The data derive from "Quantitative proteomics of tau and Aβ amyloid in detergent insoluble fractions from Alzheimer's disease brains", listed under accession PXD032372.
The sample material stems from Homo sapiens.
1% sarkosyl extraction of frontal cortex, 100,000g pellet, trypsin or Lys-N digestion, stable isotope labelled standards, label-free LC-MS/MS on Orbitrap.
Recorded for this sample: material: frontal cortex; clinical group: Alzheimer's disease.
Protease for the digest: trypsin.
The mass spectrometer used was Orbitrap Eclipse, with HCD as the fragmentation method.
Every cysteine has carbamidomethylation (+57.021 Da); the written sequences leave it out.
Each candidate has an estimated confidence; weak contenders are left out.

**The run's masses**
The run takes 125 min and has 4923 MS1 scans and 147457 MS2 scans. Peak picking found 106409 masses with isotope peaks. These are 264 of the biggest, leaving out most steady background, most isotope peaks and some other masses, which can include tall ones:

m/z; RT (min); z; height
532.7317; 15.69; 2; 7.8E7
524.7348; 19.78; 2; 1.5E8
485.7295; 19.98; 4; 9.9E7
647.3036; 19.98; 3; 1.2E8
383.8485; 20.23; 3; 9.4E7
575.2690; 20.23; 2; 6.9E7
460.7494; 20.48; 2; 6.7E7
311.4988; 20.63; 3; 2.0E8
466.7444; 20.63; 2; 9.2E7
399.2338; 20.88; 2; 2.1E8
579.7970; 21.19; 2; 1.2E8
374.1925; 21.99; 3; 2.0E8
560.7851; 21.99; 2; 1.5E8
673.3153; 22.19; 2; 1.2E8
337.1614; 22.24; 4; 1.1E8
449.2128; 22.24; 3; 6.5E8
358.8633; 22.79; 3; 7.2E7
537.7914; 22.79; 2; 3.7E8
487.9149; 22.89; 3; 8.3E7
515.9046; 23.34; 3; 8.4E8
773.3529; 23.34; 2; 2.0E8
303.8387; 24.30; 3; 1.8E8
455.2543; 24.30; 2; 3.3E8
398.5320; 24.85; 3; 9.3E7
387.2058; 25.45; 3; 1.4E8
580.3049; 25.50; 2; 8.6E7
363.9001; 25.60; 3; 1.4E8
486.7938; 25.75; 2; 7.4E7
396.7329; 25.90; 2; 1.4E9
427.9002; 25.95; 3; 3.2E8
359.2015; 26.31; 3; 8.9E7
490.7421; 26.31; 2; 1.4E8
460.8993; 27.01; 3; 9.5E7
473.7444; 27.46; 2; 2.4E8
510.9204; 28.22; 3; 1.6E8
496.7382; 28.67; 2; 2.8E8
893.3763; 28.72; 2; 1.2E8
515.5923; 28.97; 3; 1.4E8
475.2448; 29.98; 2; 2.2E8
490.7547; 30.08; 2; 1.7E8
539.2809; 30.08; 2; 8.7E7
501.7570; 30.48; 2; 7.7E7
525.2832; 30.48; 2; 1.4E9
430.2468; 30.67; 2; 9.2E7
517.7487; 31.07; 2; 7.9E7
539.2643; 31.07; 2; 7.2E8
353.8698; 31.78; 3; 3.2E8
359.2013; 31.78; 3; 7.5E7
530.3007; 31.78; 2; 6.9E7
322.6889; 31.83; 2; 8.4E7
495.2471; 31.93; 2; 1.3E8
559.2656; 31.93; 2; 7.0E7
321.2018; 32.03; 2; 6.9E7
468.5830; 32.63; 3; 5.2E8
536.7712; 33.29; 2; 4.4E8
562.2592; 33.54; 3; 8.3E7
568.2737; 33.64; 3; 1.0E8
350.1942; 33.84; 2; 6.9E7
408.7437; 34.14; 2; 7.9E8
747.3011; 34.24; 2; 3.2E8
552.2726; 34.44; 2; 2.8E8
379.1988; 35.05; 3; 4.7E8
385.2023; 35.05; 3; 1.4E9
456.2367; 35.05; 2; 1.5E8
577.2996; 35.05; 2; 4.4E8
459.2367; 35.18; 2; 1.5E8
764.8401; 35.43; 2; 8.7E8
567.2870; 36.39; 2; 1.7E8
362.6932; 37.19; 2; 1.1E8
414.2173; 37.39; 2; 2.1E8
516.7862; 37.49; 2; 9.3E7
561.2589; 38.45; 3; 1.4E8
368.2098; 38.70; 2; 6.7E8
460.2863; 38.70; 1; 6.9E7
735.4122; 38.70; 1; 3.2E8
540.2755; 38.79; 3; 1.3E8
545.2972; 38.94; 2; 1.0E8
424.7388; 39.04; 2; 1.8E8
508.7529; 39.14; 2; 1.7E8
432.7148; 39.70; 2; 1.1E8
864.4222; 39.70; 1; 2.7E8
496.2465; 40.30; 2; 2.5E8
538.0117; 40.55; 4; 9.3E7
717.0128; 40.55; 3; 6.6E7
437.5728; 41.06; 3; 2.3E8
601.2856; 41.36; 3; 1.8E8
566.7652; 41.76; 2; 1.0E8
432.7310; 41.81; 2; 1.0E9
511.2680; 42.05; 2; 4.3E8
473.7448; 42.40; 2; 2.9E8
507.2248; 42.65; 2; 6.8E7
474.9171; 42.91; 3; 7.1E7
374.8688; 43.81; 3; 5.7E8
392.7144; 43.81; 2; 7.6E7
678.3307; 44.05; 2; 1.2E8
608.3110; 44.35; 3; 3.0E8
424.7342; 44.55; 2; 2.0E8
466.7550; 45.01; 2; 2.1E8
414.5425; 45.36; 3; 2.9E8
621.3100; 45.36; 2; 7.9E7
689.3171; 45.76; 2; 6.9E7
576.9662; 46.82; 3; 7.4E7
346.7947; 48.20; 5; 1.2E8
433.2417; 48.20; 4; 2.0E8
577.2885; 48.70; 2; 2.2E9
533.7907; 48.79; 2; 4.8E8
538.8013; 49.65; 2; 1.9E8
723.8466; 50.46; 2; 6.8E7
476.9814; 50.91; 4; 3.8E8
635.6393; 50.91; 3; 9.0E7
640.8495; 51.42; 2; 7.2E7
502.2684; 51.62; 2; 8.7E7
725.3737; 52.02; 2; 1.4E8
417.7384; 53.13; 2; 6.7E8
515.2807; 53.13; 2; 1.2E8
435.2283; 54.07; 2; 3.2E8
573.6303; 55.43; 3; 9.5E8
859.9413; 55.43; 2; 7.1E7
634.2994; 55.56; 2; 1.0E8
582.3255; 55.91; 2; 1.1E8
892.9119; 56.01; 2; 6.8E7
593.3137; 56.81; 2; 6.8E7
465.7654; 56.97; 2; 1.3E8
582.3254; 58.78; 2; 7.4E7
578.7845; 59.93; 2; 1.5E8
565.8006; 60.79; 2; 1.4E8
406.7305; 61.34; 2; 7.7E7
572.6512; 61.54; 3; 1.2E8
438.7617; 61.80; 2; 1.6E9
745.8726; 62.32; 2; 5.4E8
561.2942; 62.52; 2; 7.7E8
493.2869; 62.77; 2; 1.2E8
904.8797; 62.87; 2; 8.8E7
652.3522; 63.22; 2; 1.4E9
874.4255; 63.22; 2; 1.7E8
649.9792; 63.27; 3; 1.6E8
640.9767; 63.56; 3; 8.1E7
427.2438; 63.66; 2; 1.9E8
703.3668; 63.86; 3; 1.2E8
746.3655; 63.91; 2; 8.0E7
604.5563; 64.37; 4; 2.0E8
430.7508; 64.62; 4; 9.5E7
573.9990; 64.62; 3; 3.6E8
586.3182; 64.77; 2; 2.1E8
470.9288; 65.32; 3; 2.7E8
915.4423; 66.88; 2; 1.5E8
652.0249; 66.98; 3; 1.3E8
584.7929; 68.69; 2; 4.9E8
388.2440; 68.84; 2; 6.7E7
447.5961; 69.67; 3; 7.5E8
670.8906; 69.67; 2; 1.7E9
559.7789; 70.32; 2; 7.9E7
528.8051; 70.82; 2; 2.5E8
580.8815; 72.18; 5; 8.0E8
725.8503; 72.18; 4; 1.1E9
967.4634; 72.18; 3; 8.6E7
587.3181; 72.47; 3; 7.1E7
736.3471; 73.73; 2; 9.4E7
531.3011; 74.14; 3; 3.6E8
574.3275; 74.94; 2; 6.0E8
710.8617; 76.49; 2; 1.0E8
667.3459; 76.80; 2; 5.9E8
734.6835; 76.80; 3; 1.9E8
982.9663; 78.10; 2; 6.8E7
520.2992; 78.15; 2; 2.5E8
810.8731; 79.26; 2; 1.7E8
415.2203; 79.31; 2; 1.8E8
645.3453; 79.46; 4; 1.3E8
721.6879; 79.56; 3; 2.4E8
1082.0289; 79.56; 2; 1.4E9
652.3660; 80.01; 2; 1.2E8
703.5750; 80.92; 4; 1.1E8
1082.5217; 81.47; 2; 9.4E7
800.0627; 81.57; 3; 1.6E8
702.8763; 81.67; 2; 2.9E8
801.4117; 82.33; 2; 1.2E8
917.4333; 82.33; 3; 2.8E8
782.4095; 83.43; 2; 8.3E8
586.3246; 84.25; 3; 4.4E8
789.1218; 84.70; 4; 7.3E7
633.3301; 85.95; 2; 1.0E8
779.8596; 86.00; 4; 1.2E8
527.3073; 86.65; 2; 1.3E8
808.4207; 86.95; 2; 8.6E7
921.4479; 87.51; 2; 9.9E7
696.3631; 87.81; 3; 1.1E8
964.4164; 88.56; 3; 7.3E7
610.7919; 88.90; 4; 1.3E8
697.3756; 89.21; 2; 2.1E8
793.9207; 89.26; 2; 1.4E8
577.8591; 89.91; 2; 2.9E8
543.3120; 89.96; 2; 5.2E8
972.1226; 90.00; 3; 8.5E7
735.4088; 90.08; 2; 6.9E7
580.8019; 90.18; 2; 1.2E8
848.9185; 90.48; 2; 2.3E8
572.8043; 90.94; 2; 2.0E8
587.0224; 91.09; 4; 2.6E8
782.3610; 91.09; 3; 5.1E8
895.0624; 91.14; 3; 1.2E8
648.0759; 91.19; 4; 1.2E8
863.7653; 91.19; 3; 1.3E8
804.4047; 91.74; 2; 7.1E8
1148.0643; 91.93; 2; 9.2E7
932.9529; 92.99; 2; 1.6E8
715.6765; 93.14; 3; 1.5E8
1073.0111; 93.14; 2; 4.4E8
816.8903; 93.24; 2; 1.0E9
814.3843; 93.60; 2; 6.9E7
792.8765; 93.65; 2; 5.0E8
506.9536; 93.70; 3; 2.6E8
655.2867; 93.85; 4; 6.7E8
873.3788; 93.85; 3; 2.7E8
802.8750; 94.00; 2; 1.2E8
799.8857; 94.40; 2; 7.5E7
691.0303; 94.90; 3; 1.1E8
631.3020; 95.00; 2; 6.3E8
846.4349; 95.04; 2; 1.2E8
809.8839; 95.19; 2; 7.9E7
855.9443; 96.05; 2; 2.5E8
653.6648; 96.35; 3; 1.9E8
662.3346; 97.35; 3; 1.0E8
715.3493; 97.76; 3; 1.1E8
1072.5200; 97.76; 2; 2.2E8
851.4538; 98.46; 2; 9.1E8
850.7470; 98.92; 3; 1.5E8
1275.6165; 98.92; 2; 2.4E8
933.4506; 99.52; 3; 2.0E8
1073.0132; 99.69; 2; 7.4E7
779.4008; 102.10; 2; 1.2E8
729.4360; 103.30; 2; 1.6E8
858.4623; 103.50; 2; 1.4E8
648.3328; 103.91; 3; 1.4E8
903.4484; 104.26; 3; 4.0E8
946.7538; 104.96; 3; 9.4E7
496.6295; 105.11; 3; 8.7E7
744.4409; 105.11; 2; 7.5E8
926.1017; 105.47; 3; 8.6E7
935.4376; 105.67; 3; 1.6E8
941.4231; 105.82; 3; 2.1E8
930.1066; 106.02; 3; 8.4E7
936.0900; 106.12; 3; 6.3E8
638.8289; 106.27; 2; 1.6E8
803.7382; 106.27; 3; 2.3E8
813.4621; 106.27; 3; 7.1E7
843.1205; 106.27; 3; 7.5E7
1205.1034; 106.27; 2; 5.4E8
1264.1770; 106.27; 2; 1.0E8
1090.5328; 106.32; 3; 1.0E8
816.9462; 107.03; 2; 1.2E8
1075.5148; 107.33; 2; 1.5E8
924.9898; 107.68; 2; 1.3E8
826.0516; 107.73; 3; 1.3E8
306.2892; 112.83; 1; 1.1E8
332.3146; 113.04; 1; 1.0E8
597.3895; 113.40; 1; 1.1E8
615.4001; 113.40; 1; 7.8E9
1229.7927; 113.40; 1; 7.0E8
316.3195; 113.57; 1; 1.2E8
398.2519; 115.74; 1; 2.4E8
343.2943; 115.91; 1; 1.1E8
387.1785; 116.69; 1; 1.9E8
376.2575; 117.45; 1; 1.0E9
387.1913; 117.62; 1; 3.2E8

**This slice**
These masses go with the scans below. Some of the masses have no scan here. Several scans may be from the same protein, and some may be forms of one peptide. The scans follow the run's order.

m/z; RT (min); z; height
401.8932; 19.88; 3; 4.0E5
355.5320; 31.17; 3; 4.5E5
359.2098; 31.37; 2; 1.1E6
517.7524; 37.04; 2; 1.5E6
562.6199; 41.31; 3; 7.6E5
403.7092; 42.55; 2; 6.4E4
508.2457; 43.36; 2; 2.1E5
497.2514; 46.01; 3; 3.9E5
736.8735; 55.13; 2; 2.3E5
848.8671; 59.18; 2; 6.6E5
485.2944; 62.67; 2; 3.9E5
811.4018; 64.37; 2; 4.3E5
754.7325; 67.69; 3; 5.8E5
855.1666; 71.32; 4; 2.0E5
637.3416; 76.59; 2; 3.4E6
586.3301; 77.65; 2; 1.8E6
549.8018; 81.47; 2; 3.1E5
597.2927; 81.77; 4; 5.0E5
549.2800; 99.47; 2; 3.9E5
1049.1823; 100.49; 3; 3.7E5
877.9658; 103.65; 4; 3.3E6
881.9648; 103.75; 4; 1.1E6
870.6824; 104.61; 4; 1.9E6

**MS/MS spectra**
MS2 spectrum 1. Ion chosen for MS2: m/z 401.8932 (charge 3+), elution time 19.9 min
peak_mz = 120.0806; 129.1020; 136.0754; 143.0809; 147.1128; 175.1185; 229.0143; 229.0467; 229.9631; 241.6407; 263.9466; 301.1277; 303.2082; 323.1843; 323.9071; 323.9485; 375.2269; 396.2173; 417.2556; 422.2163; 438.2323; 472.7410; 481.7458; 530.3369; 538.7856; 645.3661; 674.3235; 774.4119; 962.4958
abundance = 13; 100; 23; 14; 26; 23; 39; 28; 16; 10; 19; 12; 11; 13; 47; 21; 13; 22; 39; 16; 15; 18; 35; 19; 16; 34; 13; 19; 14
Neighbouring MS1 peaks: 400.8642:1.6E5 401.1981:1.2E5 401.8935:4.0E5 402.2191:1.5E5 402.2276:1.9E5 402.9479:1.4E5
Matched peaks: 175.1185 (y1), 303.2082 (y2), 323.1843 (y5^2+), 396.2173 (prec-NH3^3+), 417.2556 (y3), 438.2323 (y7^2+), 472.7410 (y8-H2O^2+), 481.7458 (y8^2+), 530.3369 (y4), 645.3661 (y5), 674.3235 (b6), 774.4119 (y6), 962.4958 (y8)
Call: KISTEDINKR - 99%
From: Cyclin-dependent kinase 16 (CDK16, Q00536)

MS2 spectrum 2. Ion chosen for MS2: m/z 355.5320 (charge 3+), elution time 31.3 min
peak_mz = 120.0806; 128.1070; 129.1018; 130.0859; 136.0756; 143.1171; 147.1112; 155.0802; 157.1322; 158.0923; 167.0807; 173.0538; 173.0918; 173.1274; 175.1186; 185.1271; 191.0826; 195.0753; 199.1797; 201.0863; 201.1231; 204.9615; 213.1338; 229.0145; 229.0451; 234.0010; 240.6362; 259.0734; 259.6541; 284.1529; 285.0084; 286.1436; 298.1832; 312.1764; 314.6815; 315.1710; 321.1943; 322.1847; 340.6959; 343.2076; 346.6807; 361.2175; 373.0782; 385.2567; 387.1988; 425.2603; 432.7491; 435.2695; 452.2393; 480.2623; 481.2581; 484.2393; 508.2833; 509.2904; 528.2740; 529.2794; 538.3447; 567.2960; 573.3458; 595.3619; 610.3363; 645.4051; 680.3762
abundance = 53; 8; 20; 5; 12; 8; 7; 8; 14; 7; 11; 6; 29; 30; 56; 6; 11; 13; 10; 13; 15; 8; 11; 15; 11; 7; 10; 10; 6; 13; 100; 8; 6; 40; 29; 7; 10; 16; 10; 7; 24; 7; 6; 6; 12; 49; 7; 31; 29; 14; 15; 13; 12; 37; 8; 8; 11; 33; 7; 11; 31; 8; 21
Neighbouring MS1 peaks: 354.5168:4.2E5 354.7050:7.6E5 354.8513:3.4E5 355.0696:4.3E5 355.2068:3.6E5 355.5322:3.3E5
Matched peaks: 158.0923 (y1-NH3), 173.0918 (a2), 175.1186 (y1), 201.0863 (b2), 240.6362 (y4^2+), 284.1529 (y5^2+), 340.6959 (y6^2+), 343.2076 (y3), 432.7491 (y8^2+), 480.2623 (y4), 567.2960 (y5), 680.3762 (y6)
Call: AEALLSHAPR - 99%
From: Cyclin-dependent kinase 16 (CDK16, Q00536)

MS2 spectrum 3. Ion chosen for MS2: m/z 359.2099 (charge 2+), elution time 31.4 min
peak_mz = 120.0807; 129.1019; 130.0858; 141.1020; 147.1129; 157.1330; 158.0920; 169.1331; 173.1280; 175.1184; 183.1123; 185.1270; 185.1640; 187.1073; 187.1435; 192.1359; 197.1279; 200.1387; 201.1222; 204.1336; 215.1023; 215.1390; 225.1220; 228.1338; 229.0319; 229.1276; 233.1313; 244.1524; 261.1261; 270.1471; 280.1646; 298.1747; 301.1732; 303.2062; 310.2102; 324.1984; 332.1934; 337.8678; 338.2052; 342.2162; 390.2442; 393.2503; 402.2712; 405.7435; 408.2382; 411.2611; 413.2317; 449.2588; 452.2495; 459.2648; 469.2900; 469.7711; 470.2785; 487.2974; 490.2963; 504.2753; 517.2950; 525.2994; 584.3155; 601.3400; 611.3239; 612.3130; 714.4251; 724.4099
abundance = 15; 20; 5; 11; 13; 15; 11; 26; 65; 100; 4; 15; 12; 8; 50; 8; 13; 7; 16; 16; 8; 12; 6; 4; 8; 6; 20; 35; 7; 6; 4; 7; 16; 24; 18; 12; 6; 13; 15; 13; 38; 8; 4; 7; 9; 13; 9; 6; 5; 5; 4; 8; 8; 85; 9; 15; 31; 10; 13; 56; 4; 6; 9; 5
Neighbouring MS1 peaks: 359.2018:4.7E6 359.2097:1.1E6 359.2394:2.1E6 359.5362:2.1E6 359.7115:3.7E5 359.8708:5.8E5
Matched peaks: 129.1019 (y1-H2O), 130.0858 (y1-NH3), 147.1129 (y1), 173.1280 (a2), 183.1123 (b2-H2O), 187.1073 (y2-NH3), 201.1222 (b2), 204.1336 (y2), 303.2062 (y3), 402.2712 (y4), 517.2950 (y5)
Call: SLDVVGK - 99%
From: 5'-AMP-activated protein kinase catalytic subunit alpha-2 (PRKAA2, P54646) (or a close relative)
Looks chimeric with: M[Oxidation]LTINPSKR, charge 3, m/z 359.20; its peaks: 175.1184 (y1), 261.1261 (b2), 390.2442 (y3), 487.2974 (y4), 601.3400 (y5), 714.4251 (y6)

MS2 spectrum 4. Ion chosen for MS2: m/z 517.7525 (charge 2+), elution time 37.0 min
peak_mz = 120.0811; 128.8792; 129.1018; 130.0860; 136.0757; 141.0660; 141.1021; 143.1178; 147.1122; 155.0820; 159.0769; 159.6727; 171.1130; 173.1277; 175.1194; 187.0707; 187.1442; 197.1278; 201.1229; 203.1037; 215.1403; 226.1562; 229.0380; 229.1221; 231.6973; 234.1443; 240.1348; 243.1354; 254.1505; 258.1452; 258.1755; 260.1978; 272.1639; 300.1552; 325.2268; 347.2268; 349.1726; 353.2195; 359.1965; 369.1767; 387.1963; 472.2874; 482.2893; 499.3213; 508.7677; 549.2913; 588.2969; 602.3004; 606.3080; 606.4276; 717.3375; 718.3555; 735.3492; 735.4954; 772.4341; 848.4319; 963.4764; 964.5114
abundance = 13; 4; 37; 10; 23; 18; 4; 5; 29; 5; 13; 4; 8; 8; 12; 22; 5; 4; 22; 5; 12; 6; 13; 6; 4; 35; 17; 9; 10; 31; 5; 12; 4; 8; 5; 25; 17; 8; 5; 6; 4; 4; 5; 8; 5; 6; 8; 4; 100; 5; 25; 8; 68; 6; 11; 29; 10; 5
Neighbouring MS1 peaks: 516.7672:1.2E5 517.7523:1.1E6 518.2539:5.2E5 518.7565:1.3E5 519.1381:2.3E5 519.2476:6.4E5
Matched peaks: 129.1018 (y1-H2O), 130.0860 (y1-NH3), 147.1122 (y1), 159.0769 (a2), 173.1277 (int(SL-CO)), 187.0707 (b2), 201.1229 (int(SL)), 215.1403 (int(LE-CO)), 234.1443 (y2), 240.1348 (int(GSL-H2O)), 243.1354 (int(LE)), 258.1452 (int(GSL)), 272.1639 (a3), 300.1552 (b3), 349.1726 (y3), 549.2913 (y5), 588.2969 (y6-H2O), 606.3080 (y6), 717.3375 (y7-H2O), 735.3492 (y7), 848.4319 (y8)
Call: ADLEGSLDSK - 99%
From: Leucine--tRNA ligase, mitochondrial (LARS2, Q15031)

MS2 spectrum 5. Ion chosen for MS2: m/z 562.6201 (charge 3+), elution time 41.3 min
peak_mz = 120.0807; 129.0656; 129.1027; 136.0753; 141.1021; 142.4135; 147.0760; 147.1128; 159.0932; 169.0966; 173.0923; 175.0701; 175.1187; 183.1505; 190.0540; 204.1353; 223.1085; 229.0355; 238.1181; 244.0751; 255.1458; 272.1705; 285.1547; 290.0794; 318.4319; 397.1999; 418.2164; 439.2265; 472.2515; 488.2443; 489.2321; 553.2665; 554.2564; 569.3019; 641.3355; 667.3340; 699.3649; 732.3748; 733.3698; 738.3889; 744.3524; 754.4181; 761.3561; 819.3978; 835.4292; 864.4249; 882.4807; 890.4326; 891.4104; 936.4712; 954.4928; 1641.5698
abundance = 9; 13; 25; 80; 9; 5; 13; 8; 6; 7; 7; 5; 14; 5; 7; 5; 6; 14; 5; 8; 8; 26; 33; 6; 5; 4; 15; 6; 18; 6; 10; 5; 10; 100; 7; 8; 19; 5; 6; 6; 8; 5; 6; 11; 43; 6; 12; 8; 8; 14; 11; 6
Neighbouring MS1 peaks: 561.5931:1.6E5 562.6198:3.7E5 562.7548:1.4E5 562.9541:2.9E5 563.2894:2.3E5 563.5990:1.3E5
Matched peaks: 136.0753 (imm. Y), 141.1021 (int(PA-CO)), 147.0760 (a2), 169.0966 (int(PA)), 175.0701 (b2), 175.1187 (y1), 255.1458 (y2-NH3), 272.1705 (y2), 285.1547 (y5^2+), 472.2515 (y4), 489.2321 (b5), 569.3019 (y5), 699.3649 (b7), 819.3978 (y7), 890.4326 (y8), 936.4712 (b10-H2O), 954.4928 (b10)
Call: SSDAKPLPASYPAEPR - 99%
From: Junctional cadherin 5-associated protein (JCAD, Q9P266)

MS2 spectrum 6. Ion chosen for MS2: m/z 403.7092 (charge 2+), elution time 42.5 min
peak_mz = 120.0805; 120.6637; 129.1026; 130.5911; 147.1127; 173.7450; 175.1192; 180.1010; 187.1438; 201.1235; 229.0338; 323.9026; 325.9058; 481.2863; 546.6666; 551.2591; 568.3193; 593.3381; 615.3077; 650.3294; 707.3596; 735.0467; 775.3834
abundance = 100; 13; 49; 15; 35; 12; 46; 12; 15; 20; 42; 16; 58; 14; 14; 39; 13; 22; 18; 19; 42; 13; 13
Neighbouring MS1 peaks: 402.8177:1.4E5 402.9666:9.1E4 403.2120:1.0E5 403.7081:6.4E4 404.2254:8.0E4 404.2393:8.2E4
Matched peaks: none made
Call: no reliable match

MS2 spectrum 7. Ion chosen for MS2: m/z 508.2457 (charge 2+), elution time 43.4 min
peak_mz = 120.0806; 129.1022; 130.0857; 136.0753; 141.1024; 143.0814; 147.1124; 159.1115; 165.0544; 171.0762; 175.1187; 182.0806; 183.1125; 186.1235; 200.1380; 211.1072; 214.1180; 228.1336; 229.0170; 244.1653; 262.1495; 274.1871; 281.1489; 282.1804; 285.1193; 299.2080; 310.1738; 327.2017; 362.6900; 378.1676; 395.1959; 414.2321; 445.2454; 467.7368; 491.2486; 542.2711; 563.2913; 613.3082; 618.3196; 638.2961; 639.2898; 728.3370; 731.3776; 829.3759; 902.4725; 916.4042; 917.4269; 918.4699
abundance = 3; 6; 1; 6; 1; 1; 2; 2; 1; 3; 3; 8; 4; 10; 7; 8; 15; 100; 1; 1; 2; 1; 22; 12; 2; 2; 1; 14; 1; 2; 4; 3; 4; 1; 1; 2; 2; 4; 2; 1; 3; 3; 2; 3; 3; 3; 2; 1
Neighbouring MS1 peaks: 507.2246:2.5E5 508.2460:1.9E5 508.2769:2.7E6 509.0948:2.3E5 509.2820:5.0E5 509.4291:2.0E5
Matched peaks: 120.0806 (imm. F), 136.0753 (imm. Y), 159.1115 (a2), 175.1187 (y1), 395.1959 (y3), 542.2711 (y4), 613.3082 (y5), 728.3370 (y6), 829.3759 (y7), 916.4042 (y8)
Call: VSTDAFYGR - 90%
From: Junctional cadherin 5-associated protein (JCAD, Q9P266)

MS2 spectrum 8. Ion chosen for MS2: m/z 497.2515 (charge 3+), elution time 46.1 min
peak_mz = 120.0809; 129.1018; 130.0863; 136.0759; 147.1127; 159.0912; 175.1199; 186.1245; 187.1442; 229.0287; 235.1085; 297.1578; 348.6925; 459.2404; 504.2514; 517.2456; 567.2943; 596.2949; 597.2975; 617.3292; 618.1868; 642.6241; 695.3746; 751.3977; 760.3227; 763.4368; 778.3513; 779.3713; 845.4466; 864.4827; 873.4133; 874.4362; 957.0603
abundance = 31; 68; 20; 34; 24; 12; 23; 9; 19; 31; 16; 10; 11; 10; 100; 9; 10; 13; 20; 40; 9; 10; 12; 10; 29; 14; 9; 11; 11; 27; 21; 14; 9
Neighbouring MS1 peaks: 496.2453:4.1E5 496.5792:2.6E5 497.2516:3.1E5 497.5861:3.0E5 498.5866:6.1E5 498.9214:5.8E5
Matched peaks: 175.1199 (y1), 504.2514 (y5), 517.2456 (int(IKDC)), 567.2943 (y10^2+), 617.3292 (y6), 760.3227 (b7), 873.4133 (b8)
Call: GADIKDCLIGSGQR - 90%
From: Translation initiation factor eIF2B subunit gamma (EIF2B3, Q9NR50)

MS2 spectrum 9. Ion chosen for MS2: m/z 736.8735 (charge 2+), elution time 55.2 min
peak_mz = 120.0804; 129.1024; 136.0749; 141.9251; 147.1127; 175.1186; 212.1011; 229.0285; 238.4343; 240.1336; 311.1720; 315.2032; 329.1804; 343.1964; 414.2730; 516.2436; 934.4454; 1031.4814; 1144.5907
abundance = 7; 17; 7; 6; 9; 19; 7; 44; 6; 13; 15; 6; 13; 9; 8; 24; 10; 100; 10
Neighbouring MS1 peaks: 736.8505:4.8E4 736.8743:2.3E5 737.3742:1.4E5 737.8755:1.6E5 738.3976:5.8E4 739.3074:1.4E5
Matched peaks: 129.1024 (y1-H2O), 147.1127 (y1), 240.1336 (b3-H2O), 311.1720 (b4-H2O), 329.1804 (b4), 343.1964 (int(ASAL)), 516.2436 (y9^2+), 1031.4814 (y9)
Call: VASALPGMENVQEK - 90%
From: Ras-related protein Rab-6B (RAB6B, Q9NRW1)

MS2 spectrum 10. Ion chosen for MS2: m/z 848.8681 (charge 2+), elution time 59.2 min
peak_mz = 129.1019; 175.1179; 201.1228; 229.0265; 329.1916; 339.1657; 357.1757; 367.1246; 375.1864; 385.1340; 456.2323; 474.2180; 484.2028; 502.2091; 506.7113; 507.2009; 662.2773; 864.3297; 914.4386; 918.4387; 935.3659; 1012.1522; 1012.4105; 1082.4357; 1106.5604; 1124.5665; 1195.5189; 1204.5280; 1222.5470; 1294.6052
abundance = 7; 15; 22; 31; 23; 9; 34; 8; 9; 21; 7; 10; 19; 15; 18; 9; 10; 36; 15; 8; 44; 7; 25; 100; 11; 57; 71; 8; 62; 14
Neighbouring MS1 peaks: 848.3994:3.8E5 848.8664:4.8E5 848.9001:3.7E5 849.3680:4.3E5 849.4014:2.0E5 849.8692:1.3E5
Matched peaks: 175.1179 (y1), 201.1228 (int(TV)), 385.1340 (b4-H2O), 474.2180 (a5), 484.2028 (b5-H2O), 502.2091 (b5), 662.2773 (y5), 864.3297 (y7), 935.3659 (y8), 1082.4357 (y9), 1195.5189 (y10)
Call: EGDTVIFASDDEQDR - 99%
From: Calcium-dependent secretion activator 1 (CADPS, Q9ULU8) (or a close relative)

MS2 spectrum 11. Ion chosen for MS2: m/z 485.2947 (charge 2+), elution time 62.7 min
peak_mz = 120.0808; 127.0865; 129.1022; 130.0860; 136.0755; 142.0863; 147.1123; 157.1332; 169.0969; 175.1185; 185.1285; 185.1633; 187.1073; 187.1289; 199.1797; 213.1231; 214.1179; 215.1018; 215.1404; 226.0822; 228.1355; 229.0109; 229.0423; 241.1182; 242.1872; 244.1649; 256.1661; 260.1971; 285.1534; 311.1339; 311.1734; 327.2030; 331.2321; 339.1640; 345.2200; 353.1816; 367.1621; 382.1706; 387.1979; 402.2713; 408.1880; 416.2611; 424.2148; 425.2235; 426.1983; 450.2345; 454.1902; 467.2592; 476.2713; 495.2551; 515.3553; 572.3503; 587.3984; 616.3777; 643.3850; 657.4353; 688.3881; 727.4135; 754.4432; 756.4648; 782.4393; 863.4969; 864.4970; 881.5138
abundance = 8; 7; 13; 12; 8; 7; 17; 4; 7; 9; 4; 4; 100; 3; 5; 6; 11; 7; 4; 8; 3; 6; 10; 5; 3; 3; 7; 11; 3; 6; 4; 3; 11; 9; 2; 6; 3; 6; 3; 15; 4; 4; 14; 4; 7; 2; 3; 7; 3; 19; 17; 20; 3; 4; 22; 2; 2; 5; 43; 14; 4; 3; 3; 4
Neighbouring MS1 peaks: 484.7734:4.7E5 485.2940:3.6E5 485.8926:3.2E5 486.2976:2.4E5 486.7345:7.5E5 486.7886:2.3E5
Matched peaks: 175.1185 (y1), 214.1179 (b3), 327.2030 (b4), 416.2611 (y4), 572.3503 (y6), 643.3850 (y7), 756.4648 (y8)
Call: GGVLAGVIGAR - 90%
From: Adenylate cyclase type 3 (ADCY3, O60266)

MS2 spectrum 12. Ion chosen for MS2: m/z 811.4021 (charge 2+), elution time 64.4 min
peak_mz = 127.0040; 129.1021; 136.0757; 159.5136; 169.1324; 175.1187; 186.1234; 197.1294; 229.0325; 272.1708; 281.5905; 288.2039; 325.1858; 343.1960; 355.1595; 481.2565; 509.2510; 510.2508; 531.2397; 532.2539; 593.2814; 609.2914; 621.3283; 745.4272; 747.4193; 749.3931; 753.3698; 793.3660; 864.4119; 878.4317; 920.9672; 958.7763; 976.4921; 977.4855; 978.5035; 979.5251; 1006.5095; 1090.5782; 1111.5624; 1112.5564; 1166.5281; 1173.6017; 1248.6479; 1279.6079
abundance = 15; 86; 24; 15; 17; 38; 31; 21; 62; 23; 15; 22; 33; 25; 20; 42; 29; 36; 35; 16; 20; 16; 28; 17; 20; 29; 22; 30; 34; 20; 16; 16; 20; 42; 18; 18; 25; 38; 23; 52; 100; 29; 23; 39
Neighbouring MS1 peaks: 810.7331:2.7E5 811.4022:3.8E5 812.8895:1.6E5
Matched peaks: 175.1187 (y1), 197.1294 (b2-H2O), 288.2039 (y2), 325.1858 (b3-H2O), 343.1960 (b3), 621.3283 (y5), 749.3931 (y6), 878.4317 (y7), 1006.5095 (y8), 1166.5281 (y9), 1279.6079 (y10)
Call: LTQICQEQGFEIR - 99%
From: Transmembrane protein 266 (TMEM266, Q2M3C6)

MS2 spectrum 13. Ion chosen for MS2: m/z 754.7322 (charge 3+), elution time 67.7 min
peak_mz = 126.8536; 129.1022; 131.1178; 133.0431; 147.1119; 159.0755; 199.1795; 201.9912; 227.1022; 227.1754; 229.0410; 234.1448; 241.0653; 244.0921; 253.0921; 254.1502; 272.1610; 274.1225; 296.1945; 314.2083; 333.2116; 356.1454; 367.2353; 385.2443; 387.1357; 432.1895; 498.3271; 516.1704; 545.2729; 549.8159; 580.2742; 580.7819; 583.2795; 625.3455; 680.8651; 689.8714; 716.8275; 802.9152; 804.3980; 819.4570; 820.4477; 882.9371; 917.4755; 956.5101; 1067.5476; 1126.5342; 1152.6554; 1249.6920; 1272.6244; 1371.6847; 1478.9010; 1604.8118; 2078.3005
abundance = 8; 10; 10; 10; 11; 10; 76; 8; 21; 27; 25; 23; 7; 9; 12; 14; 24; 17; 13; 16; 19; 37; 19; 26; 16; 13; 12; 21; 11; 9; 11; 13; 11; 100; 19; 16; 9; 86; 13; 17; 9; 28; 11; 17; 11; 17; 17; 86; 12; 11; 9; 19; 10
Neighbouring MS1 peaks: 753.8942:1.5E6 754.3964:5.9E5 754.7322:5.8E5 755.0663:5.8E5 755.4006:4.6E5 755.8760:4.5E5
Matched peaks: 129.1022 (y1-H2O), 133.0431 (imm. C(cam)), 147.1119 (y1), 159.0755 (int(SA)), 199.1795 (a2), 227.1022 (int(PE)), 227.1754 (b2), 234.1448 (y2), 254.1502 (int(LSA-H2O)), 272.1610 (int(LSA)), 274.1225 (int(LC)), 296.1945 (b3-H2O), 314.2083 (b3), 333.2116 (y3), 356.1454 (int(PEE)), 367.2353 (b4-H2O), 385.2443 (b4), 387.1357 (int(CPE)), 432.1895 (int(SALC)), 498.3271 (b5), 625.3455 (y12^2+), 680.8651 (y13-H2O^2+), 689.8714 (y13^2+), 802.9152 (y15^2+), 819.4570 (y8), 882.9371 (y16^2+), 956.5101 (y9), 1152.6554 (y11), 1249.6920 (y12), 1604.8118 (y15)
Call: LLSALCPEEPPVHSSAQIVSK - 99%
From: Translation initiation factor eIF2B subunit gamma (EIF2B3, Q9NR50)

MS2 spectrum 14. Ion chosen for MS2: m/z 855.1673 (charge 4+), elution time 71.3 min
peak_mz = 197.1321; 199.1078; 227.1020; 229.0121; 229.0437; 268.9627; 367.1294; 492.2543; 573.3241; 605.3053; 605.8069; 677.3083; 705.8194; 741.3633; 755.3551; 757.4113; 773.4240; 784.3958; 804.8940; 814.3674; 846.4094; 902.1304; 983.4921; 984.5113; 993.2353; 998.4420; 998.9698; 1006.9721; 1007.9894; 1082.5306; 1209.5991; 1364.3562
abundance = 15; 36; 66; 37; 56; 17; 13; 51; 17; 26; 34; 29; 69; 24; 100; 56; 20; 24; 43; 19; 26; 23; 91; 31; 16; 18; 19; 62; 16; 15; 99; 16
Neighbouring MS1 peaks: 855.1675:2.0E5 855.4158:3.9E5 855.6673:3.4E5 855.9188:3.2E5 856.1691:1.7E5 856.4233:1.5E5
Matched peaks: 199.1078 (int(PE-CO)), 227.1020 (int(PE)), 492.2543 (y9^2+), 573.3241 (y5), 605.3053 (y11^2+), 605.8069 (y11^2+ 13C), 677.3083 (b12^2+), 705.8194 (b13^2+), 755.3551 (b14^2+), 757.4113 (y7), 804.8940 (b15^2+), 846.4094 (b16-H2O^2+), 983.4921 (y9), 998.4420 (b19-NH3^2+), 1006.9721 (b19^2+), 1209.5991 (y11)
Call: RAPQAFEHSDVDGVVTSTDPVPEPEPSPLESK - 90%
From: Junctional cadherin 5-associated protein (JCAD, Q9P266)

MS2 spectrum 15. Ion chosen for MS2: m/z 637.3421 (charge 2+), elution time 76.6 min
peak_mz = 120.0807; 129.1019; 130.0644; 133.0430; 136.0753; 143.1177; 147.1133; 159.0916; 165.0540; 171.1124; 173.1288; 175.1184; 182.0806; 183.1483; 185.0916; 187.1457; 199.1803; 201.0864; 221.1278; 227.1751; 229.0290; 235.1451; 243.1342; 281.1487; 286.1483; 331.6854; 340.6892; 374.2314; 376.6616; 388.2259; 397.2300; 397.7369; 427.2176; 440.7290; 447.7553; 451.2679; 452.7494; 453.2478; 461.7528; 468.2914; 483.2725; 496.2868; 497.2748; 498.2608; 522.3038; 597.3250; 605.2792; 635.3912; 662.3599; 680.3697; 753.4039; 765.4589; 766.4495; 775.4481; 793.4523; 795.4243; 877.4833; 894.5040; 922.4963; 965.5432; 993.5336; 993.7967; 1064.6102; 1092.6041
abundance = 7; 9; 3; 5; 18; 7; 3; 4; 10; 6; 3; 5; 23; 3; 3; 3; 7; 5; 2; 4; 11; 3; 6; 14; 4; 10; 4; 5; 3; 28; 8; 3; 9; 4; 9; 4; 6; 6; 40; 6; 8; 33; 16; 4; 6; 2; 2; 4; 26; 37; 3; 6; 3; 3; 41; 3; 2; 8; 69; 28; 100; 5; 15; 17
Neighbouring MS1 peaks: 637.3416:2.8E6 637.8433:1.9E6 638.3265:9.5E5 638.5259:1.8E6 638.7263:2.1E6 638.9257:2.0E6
Matched peaks: 136.0753 (imm. Y), 143.1177 (int(AV-CO)), 171.1124 (int(AV)), 182.0806 (y1), 185.0916 (int(PS)), 201.0864 (int(EA)), 243.1342 (int(LE)), 281.1487 (y2), 286.1483 (b2), 331.6854 (b6-H2O^2+), 340.6892 (b6^2+), 388.2259 (b7-H2O^2+), 397.2300 (b7^2+), 427.2176 (int(PSLE)), 452.7494 (b8-H2O^2+), 453.2478 (b8-H2O^2+ 13C), 461.7528 (b8^2+), 468.2914 (a4), 496.2868 (b4), 497.2748 (b9^2+), 597.3250 (int(PSLEAV)), 662.3599 (b6-H2O), 680.3697 (b6), 765.4589 (a7), 775.4481 (b7-H2O), 793.4523 (b7), 894.5040 (a8), 922.4963 (b8), 965.5432 (a9), 993.5336 (b9), 1064.6102 (a10), 1092.6041 (b10)
Call: REPLPSLEAVY - 99%
From: Syntaxin-binding protein 1 (STXBP1, P61764)

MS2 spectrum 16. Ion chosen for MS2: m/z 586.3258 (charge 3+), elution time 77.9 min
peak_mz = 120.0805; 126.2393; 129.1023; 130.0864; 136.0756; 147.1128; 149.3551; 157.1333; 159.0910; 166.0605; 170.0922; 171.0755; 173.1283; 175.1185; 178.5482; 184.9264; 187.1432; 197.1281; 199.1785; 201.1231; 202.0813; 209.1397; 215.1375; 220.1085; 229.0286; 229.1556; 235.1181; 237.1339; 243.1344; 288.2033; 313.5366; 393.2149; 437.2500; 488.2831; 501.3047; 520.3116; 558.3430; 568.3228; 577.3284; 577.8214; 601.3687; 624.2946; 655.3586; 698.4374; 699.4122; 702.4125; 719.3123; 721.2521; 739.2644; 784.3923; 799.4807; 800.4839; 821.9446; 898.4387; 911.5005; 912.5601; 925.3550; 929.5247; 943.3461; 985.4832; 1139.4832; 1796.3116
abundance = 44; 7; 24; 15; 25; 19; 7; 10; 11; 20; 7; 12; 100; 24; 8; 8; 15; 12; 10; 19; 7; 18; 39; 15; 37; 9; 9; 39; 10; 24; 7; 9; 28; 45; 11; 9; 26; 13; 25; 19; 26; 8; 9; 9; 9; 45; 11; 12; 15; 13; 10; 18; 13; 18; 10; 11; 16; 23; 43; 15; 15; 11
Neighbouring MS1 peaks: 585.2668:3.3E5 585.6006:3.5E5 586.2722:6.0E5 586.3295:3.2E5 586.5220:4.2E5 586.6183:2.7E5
Matched peaks: none made
Call: unidentified

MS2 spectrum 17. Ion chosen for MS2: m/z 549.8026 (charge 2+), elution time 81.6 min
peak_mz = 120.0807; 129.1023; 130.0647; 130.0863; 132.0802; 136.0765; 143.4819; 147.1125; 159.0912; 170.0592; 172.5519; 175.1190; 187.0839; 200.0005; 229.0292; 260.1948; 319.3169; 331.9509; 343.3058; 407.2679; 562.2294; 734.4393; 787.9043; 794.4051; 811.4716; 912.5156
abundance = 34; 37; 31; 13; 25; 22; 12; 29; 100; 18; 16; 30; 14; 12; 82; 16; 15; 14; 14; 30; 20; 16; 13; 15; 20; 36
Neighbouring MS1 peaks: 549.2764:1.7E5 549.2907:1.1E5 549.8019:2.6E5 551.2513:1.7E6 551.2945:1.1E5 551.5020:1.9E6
Matched peaks: 120.0807 (imm. F), 129.1023 (y1-H2O), 130.0863 (y1-NH3), 136.0765 (imm. Y), 147.1125 (y1), 159.0912 (imm. W), 260.1948 (y2), 407.2679 (y3), 562.2294 (b4-NH3), 811.4716 (y6), 912.5156 (y7)
Call: WTQYLFIK - 99%
From: Leucine--tRNA ligase, mitochondrial (LARS2, Q15031)

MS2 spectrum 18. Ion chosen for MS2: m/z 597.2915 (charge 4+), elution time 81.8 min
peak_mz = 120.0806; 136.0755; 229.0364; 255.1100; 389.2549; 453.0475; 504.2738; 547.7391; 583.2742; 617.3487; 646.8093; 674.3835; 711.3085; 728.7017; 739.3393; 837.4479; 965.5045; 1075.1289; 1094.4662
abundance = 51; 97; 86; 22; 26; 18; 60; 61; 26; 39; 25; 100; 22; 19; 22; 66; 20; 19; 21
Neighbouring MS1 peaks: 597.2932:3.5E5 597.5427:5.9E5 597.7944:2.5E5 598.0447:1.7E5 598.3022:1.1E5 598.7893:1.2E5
Matched peaks: 136.0755 (imm. Y), 389.2549 (y3), 504.2738 (y4), 547.7391 (b10^2+), 646.8093 (b12^2+), 674.3835 (y6), 739.3393 (b7), 837.4479 (y7), 965.5045 (y8), 1094.4662 (b10)
Call: SKHN[Deamidated]GVDPEEVVEQYGIDTIR - 80%
From: Leucine--tRNA ligase, mitochondrial (LARS2, Q15031), if the peptide is right

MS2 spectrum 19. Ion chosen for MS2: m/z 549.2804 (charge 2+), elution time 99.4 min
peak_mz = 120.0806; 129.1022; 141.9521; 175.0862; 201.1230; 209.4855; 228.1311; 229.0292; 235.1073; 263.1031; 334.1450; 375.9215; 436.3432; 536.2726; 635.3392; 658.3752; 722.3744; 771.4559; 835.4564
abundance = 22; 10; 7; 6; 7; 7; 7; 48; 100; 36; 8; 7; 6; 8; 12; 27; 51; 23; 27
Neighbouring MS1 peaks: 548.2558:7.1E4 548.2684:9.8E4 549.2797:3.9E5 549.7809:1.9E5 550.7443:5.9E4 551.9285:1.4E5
Matched peaks: 120.0806 (imm. F), 129.1022 (y1-H2O), 201.1230 (int(LS)), 235.1073 (a2), 263.1031 (b2), 536.2726 (y4), 635.3392 (y5), 658.3752 (y6-CH4SO), 722.3744 (y6), 771.4559 (y7-CH4SO), 835.4564 (y7)
Call: DFLSVM[Oxidation]LEK - 99%
From: Glutathione S-transferase kappa 1 (GSTK1, Q9Y2Q3)

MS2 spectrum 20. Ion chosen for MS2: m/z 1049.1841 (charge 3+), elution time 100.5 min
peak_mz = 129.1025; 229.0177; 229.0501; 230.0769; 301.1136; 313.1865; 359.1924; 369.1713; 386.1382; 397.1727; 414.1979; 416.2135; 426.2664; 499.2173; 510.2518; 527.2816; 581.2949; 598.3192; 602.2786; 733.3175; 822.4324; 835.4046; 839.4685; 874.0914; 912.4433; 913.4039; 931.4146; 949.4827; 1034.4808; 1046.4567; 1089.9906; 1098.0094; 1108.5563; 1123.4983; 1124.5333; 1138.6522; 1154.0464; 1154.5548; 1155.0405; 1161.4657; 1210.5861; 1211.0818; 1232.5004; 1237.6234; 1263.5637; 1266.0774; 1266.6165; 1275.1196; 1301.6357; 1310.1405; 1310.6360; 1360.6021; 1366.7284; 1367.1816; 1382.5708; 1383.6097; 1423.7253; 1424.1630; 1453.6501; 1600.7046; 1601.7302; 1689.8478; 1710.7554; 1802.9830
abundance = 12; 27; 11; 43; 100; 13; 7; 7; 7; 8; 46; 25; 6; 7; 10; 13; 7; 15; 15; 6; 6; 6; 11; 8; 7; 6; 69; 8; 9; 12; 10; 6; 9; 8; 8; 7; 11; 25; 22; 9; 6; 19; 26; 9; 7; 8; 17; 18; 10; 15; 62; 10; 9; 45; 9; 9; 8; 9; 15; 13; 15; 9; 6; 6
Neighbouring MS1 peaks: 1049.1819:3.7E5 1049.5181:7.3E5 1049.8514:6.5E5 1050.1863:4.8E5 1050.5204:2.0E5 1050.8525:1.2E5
Matched peaks: 129.1025 (y1-H2O), 230.0769 (b2), 301.1136 (b3), 313.1865 (int(LAQ)), 359.1924 (y3), 397.1727 (b4-NH3), 414.1979 (b4), 416.2135 (y4), 510.2518 (b5-NH3), 527.2816 (b5), 581.2949 (b6-NH3), 598.3192 (b6), 602.2786 (y6), 733.3175 (y7), 822.4324 (b8-NH3), 839.4685 (b8), 913.4039 (y9-H2O), 931.4146 (y9), 1154.0464 (y21^2+), 1154.5548 (y21^2+ 13C), 1161.4657 (y11), 1210.5861 (y22^2+), 1232.5004 (y12), 1310.1405 (y24^2+), 1360.6021 (y13)
Call: DNALLAQLIQDKLDAYKADDPTMGEGPDK - 99%
From: Syntaxin-binding protein 1 (STXBP1, P61764)

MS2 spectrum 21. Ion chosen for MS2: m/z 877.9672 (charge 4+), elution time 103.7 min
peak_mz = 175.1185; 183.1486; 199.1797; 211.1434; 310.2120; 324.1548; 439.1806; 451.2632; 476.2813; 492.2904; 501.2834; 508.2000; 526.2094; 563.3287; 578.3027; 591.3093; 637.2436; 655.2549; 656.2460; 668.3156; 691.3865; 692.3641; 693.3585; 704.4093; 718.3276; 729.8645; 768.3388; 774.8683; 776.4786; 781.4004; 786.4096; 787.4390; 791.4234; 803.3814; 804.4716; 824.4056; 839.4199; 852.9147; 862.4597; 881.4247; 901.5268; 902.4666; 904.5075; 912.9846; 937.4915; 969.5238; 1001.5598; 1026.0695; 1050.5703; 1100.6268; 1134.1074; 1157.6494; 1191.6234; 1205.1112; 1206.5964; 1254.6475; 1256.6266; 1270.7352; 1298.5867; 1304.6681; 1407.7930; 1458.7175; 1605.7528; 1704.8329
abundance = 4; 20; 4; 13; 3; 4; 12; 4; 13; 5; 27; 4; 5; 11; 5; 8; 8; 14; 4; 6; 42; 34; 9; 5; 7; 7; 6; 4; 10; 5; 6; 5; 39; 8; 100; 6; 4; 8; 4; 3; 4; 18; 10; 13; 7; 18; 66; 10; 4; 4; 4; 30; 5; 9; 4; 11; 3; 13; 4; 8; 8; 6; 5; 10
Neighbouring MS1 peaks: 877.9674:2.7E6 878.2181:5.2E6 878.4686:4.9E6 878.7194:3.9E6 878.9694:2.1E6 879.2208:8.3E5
Matched peaks: 175.1185 (y1), 183.1486 (int(IP-CO)), 199.1797 (a2), 211.1434 (int(IP)), 310.2120 (int(VPI)), 324.1548 (int(PPE)), 439.1806 (int(PPED)), 451.2632 (b8^2+), 476.2813 (y4), 492.2904 (b4), 501.2834 (y9^2+), 526.2094 (int(PPEDS)), 563.3287 (b5), 591.3093 (y5), 655.2549 (int(PPEDSE)), 691.3865 (b6), 729.8645 (b13^2+), 776.4786 (a7), 786.4096 (b14^2+), 787.4390 (b7-NH3), 791.4234 (y7), 804.4716 (b7), 862.4597 (y16^2+), 901.5268 (b8), 902.4666 (y25^3+), 904.5075 (y8), 912.9846 (y17^2+), 969.5238 (y18^2+), 1001.5598 (y9), 1026.0695 (y19^2+), 1100.6268 (y10), 1134.1074 (y21^2+), 1157.6494 (y11), 1191.6234 (y22^2+), 1205.1112 (b22^2+), 1254.6475 (b23^2+), 1270.7352 (y12), 1304.6681 (y24^2+), 1407.7930 (y13), 1458.7175 (b13)
Call: LIQHAQIPPEDSEIITNMAHLGVPIVTDSTLR - 99%
From: Syntaxin-binding protein 1 (STXBP1, P61764)

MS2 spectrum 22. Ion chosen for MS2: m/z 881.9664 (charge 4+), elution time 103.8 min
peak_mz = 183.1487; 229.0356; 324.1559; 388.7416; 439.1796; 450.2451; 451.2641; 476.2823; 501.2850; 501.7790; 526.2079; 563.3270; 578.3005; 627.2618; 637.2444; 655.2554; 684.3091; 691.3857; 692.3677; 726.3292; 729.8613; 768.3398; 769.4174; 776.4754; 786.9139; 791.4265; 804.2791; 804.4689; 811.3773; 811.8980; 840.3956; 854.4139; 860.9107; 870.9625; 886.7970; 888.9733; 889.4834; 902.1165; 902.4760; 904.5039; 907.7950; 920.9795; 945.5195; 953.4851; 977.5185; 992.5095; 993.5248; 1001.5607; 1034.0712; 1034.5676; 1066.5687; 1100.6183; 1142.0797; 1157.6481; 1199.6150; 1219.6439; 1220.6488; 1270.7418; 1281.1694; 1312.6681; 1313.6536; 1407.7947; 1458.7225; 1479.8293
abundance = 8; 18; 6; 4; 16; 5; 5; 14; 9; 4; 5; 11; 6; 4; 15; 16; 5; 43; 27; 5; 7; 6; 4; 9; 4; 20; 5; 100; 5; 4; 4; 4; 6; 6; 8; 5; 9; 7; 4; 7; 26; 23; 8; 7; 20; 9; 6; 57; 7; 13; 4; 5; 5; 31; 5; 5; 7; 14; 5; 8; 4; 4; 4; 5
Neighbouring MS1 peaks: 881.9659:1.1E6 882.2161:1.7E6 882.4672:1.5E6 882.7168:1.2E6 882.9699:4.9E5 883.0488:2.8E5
Compared with scan 21, this peptide measures about 16.00 Da heavier. The peaks in common include scan 21's y7, y8, y9, y9^2+, y10, y11, y12 and y13. Shifted by that mass, divided by the ion's charge: scan 21's y17^2+ to 920.9795, y18^2+ to 977.5185, y19^2+ to 1034.0712, y22^2+ to 1199.6150, y24^2+ to 1312.6681.
Matched peaks: 324.1559 (int(PPE)), 439.1796 (int(PPED)), 450.2451 (int(IQHA)), 451.2641 (b8^2+), 476.2823 (y4), 501.2850 (y9^2+), 563.3270 (b5), 655.2554 (int(PPEDSE)), 691.3857 (b6), 729.8613 (b13^2+), 776.4754 (a7), 791.4265 (y7), 804.4689 (b7), 904.5039 (y8), 907.7950 (y25^3+), 920.9795 (y17^2+), 945.5195 (y18-CH4SO^2+), 977.5185 (y18^2+), 1001.5607 (y9), 1034.0712 (y19^2+), 1034.5676 (y19^2+ 13C), 1100.6183 (y10), 1157.6481 (y11), 1199.6150 (y22^2+), 1270.7418 (y12), 1312.6681 (y24^2+), 1407.7947 (y13), 1458.7225 (b13)
Call: LIQHAQIPPEDSEIITNM[Oxidation]AHLGVPIVTDSTLR - 99%
From: Syntaxin-binding protein 1 (STXBP1, P61764)

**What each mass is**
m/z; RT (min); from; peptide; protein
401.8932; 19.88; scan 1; KISTEDINKR; CDK16
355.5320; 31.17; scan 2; AEALLSHAPR; CDK16
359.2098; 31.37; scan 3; SLDVVGK; PRKAA2 (or a close relative)
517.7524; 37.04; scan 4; ADLEGSLDSK; LARS2
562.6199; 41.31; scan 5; SSDAKPLPASYPAEPR; JCAD
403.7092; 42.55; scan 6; not assigned; -
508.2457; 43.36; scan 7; VSTDAFYGR; JCAD
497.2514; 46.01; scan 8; GADIKDCLIGSGQR; EIF2B3
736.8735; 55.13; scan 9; VASALPGMENVQEK; RAB6B
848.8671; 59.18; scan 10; EGDTVIFASDDEQDR; CADPS (or a close relative)
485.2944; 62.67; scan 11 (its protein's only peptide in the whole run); GGVLAGVIGAR; ADCY3 (rests on one peptide)
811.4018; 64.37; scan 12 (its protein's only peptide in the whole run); LTQICQEQGFEIR; TMEM266 (rests on one peptide)
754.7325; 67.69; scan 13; LLSALCPEEPPVHSSAQIVSK; EIF2B3
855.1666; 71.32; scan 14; RAPQAFEHSDVDGVVTSTDPVPEPEPSPLESK; JCAD
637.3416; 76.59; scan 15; REPLPSLEAVY; STXBP1
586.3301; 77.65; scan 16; not assigned; -
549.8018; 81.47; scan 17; WTQYLFIK; LARS2
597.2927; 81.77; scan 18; SKHN[Deamidated]GVDPEEVVEQYGIDTIR (uncertain); LARS2, if the peptide is right
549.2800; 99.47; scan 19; DFLSVM[Oxidation]LEK; GSTK1
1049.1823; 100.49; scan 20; DNALLAQLIQDKLDAYKADDPTMGEGPDK; STXBP1
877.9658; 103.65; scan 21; LIQHAQIPPEDSEIITNMAHLGVPIVTDSTLR; STXBP1
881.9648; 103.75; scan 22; LIQHAQIPPEDSEIITNM[Oxidation]AHLGVPIVTDSTLR; STXBP1
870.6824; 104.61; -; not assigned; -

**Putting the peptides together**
- Scans 1 and 2: 2 peptides of Cyclin-dependent kinase 16 (CDK16, Q00536). These scans cover residues 108-117 and 405-414 of its 496 residues.
- Scans 4 and 17: 2 peptides of Leucine--tRNA ligase, mitochondrial (LARS2, Q15031). These scans cover residues 184-191 and 364-373 of its 903 residues. Scan 18 may belong here too.
- Scans 5, 7 and 14: 3 peptides of Junctional cadherin 5-associated protein (JCAD, Q9P266). These scans cover residues 982-997, 1140-1148 and 1168-1199 of its 1359 residues.
- Scans 8 and 13: 2 peptides of Translation initiation factor eIF2B subunit gamma (EIF2B3, Q9NR50). These scans cover residues 329-349 and 418-431 of its 452 residues.
- Scans 15, 20, 21 and 22: 3 peptides of Syntaxin-binding protein 1 (STXBP1, P61764). These scans cover residues 65-75, 197-225 and 426-457 of its 594 residues.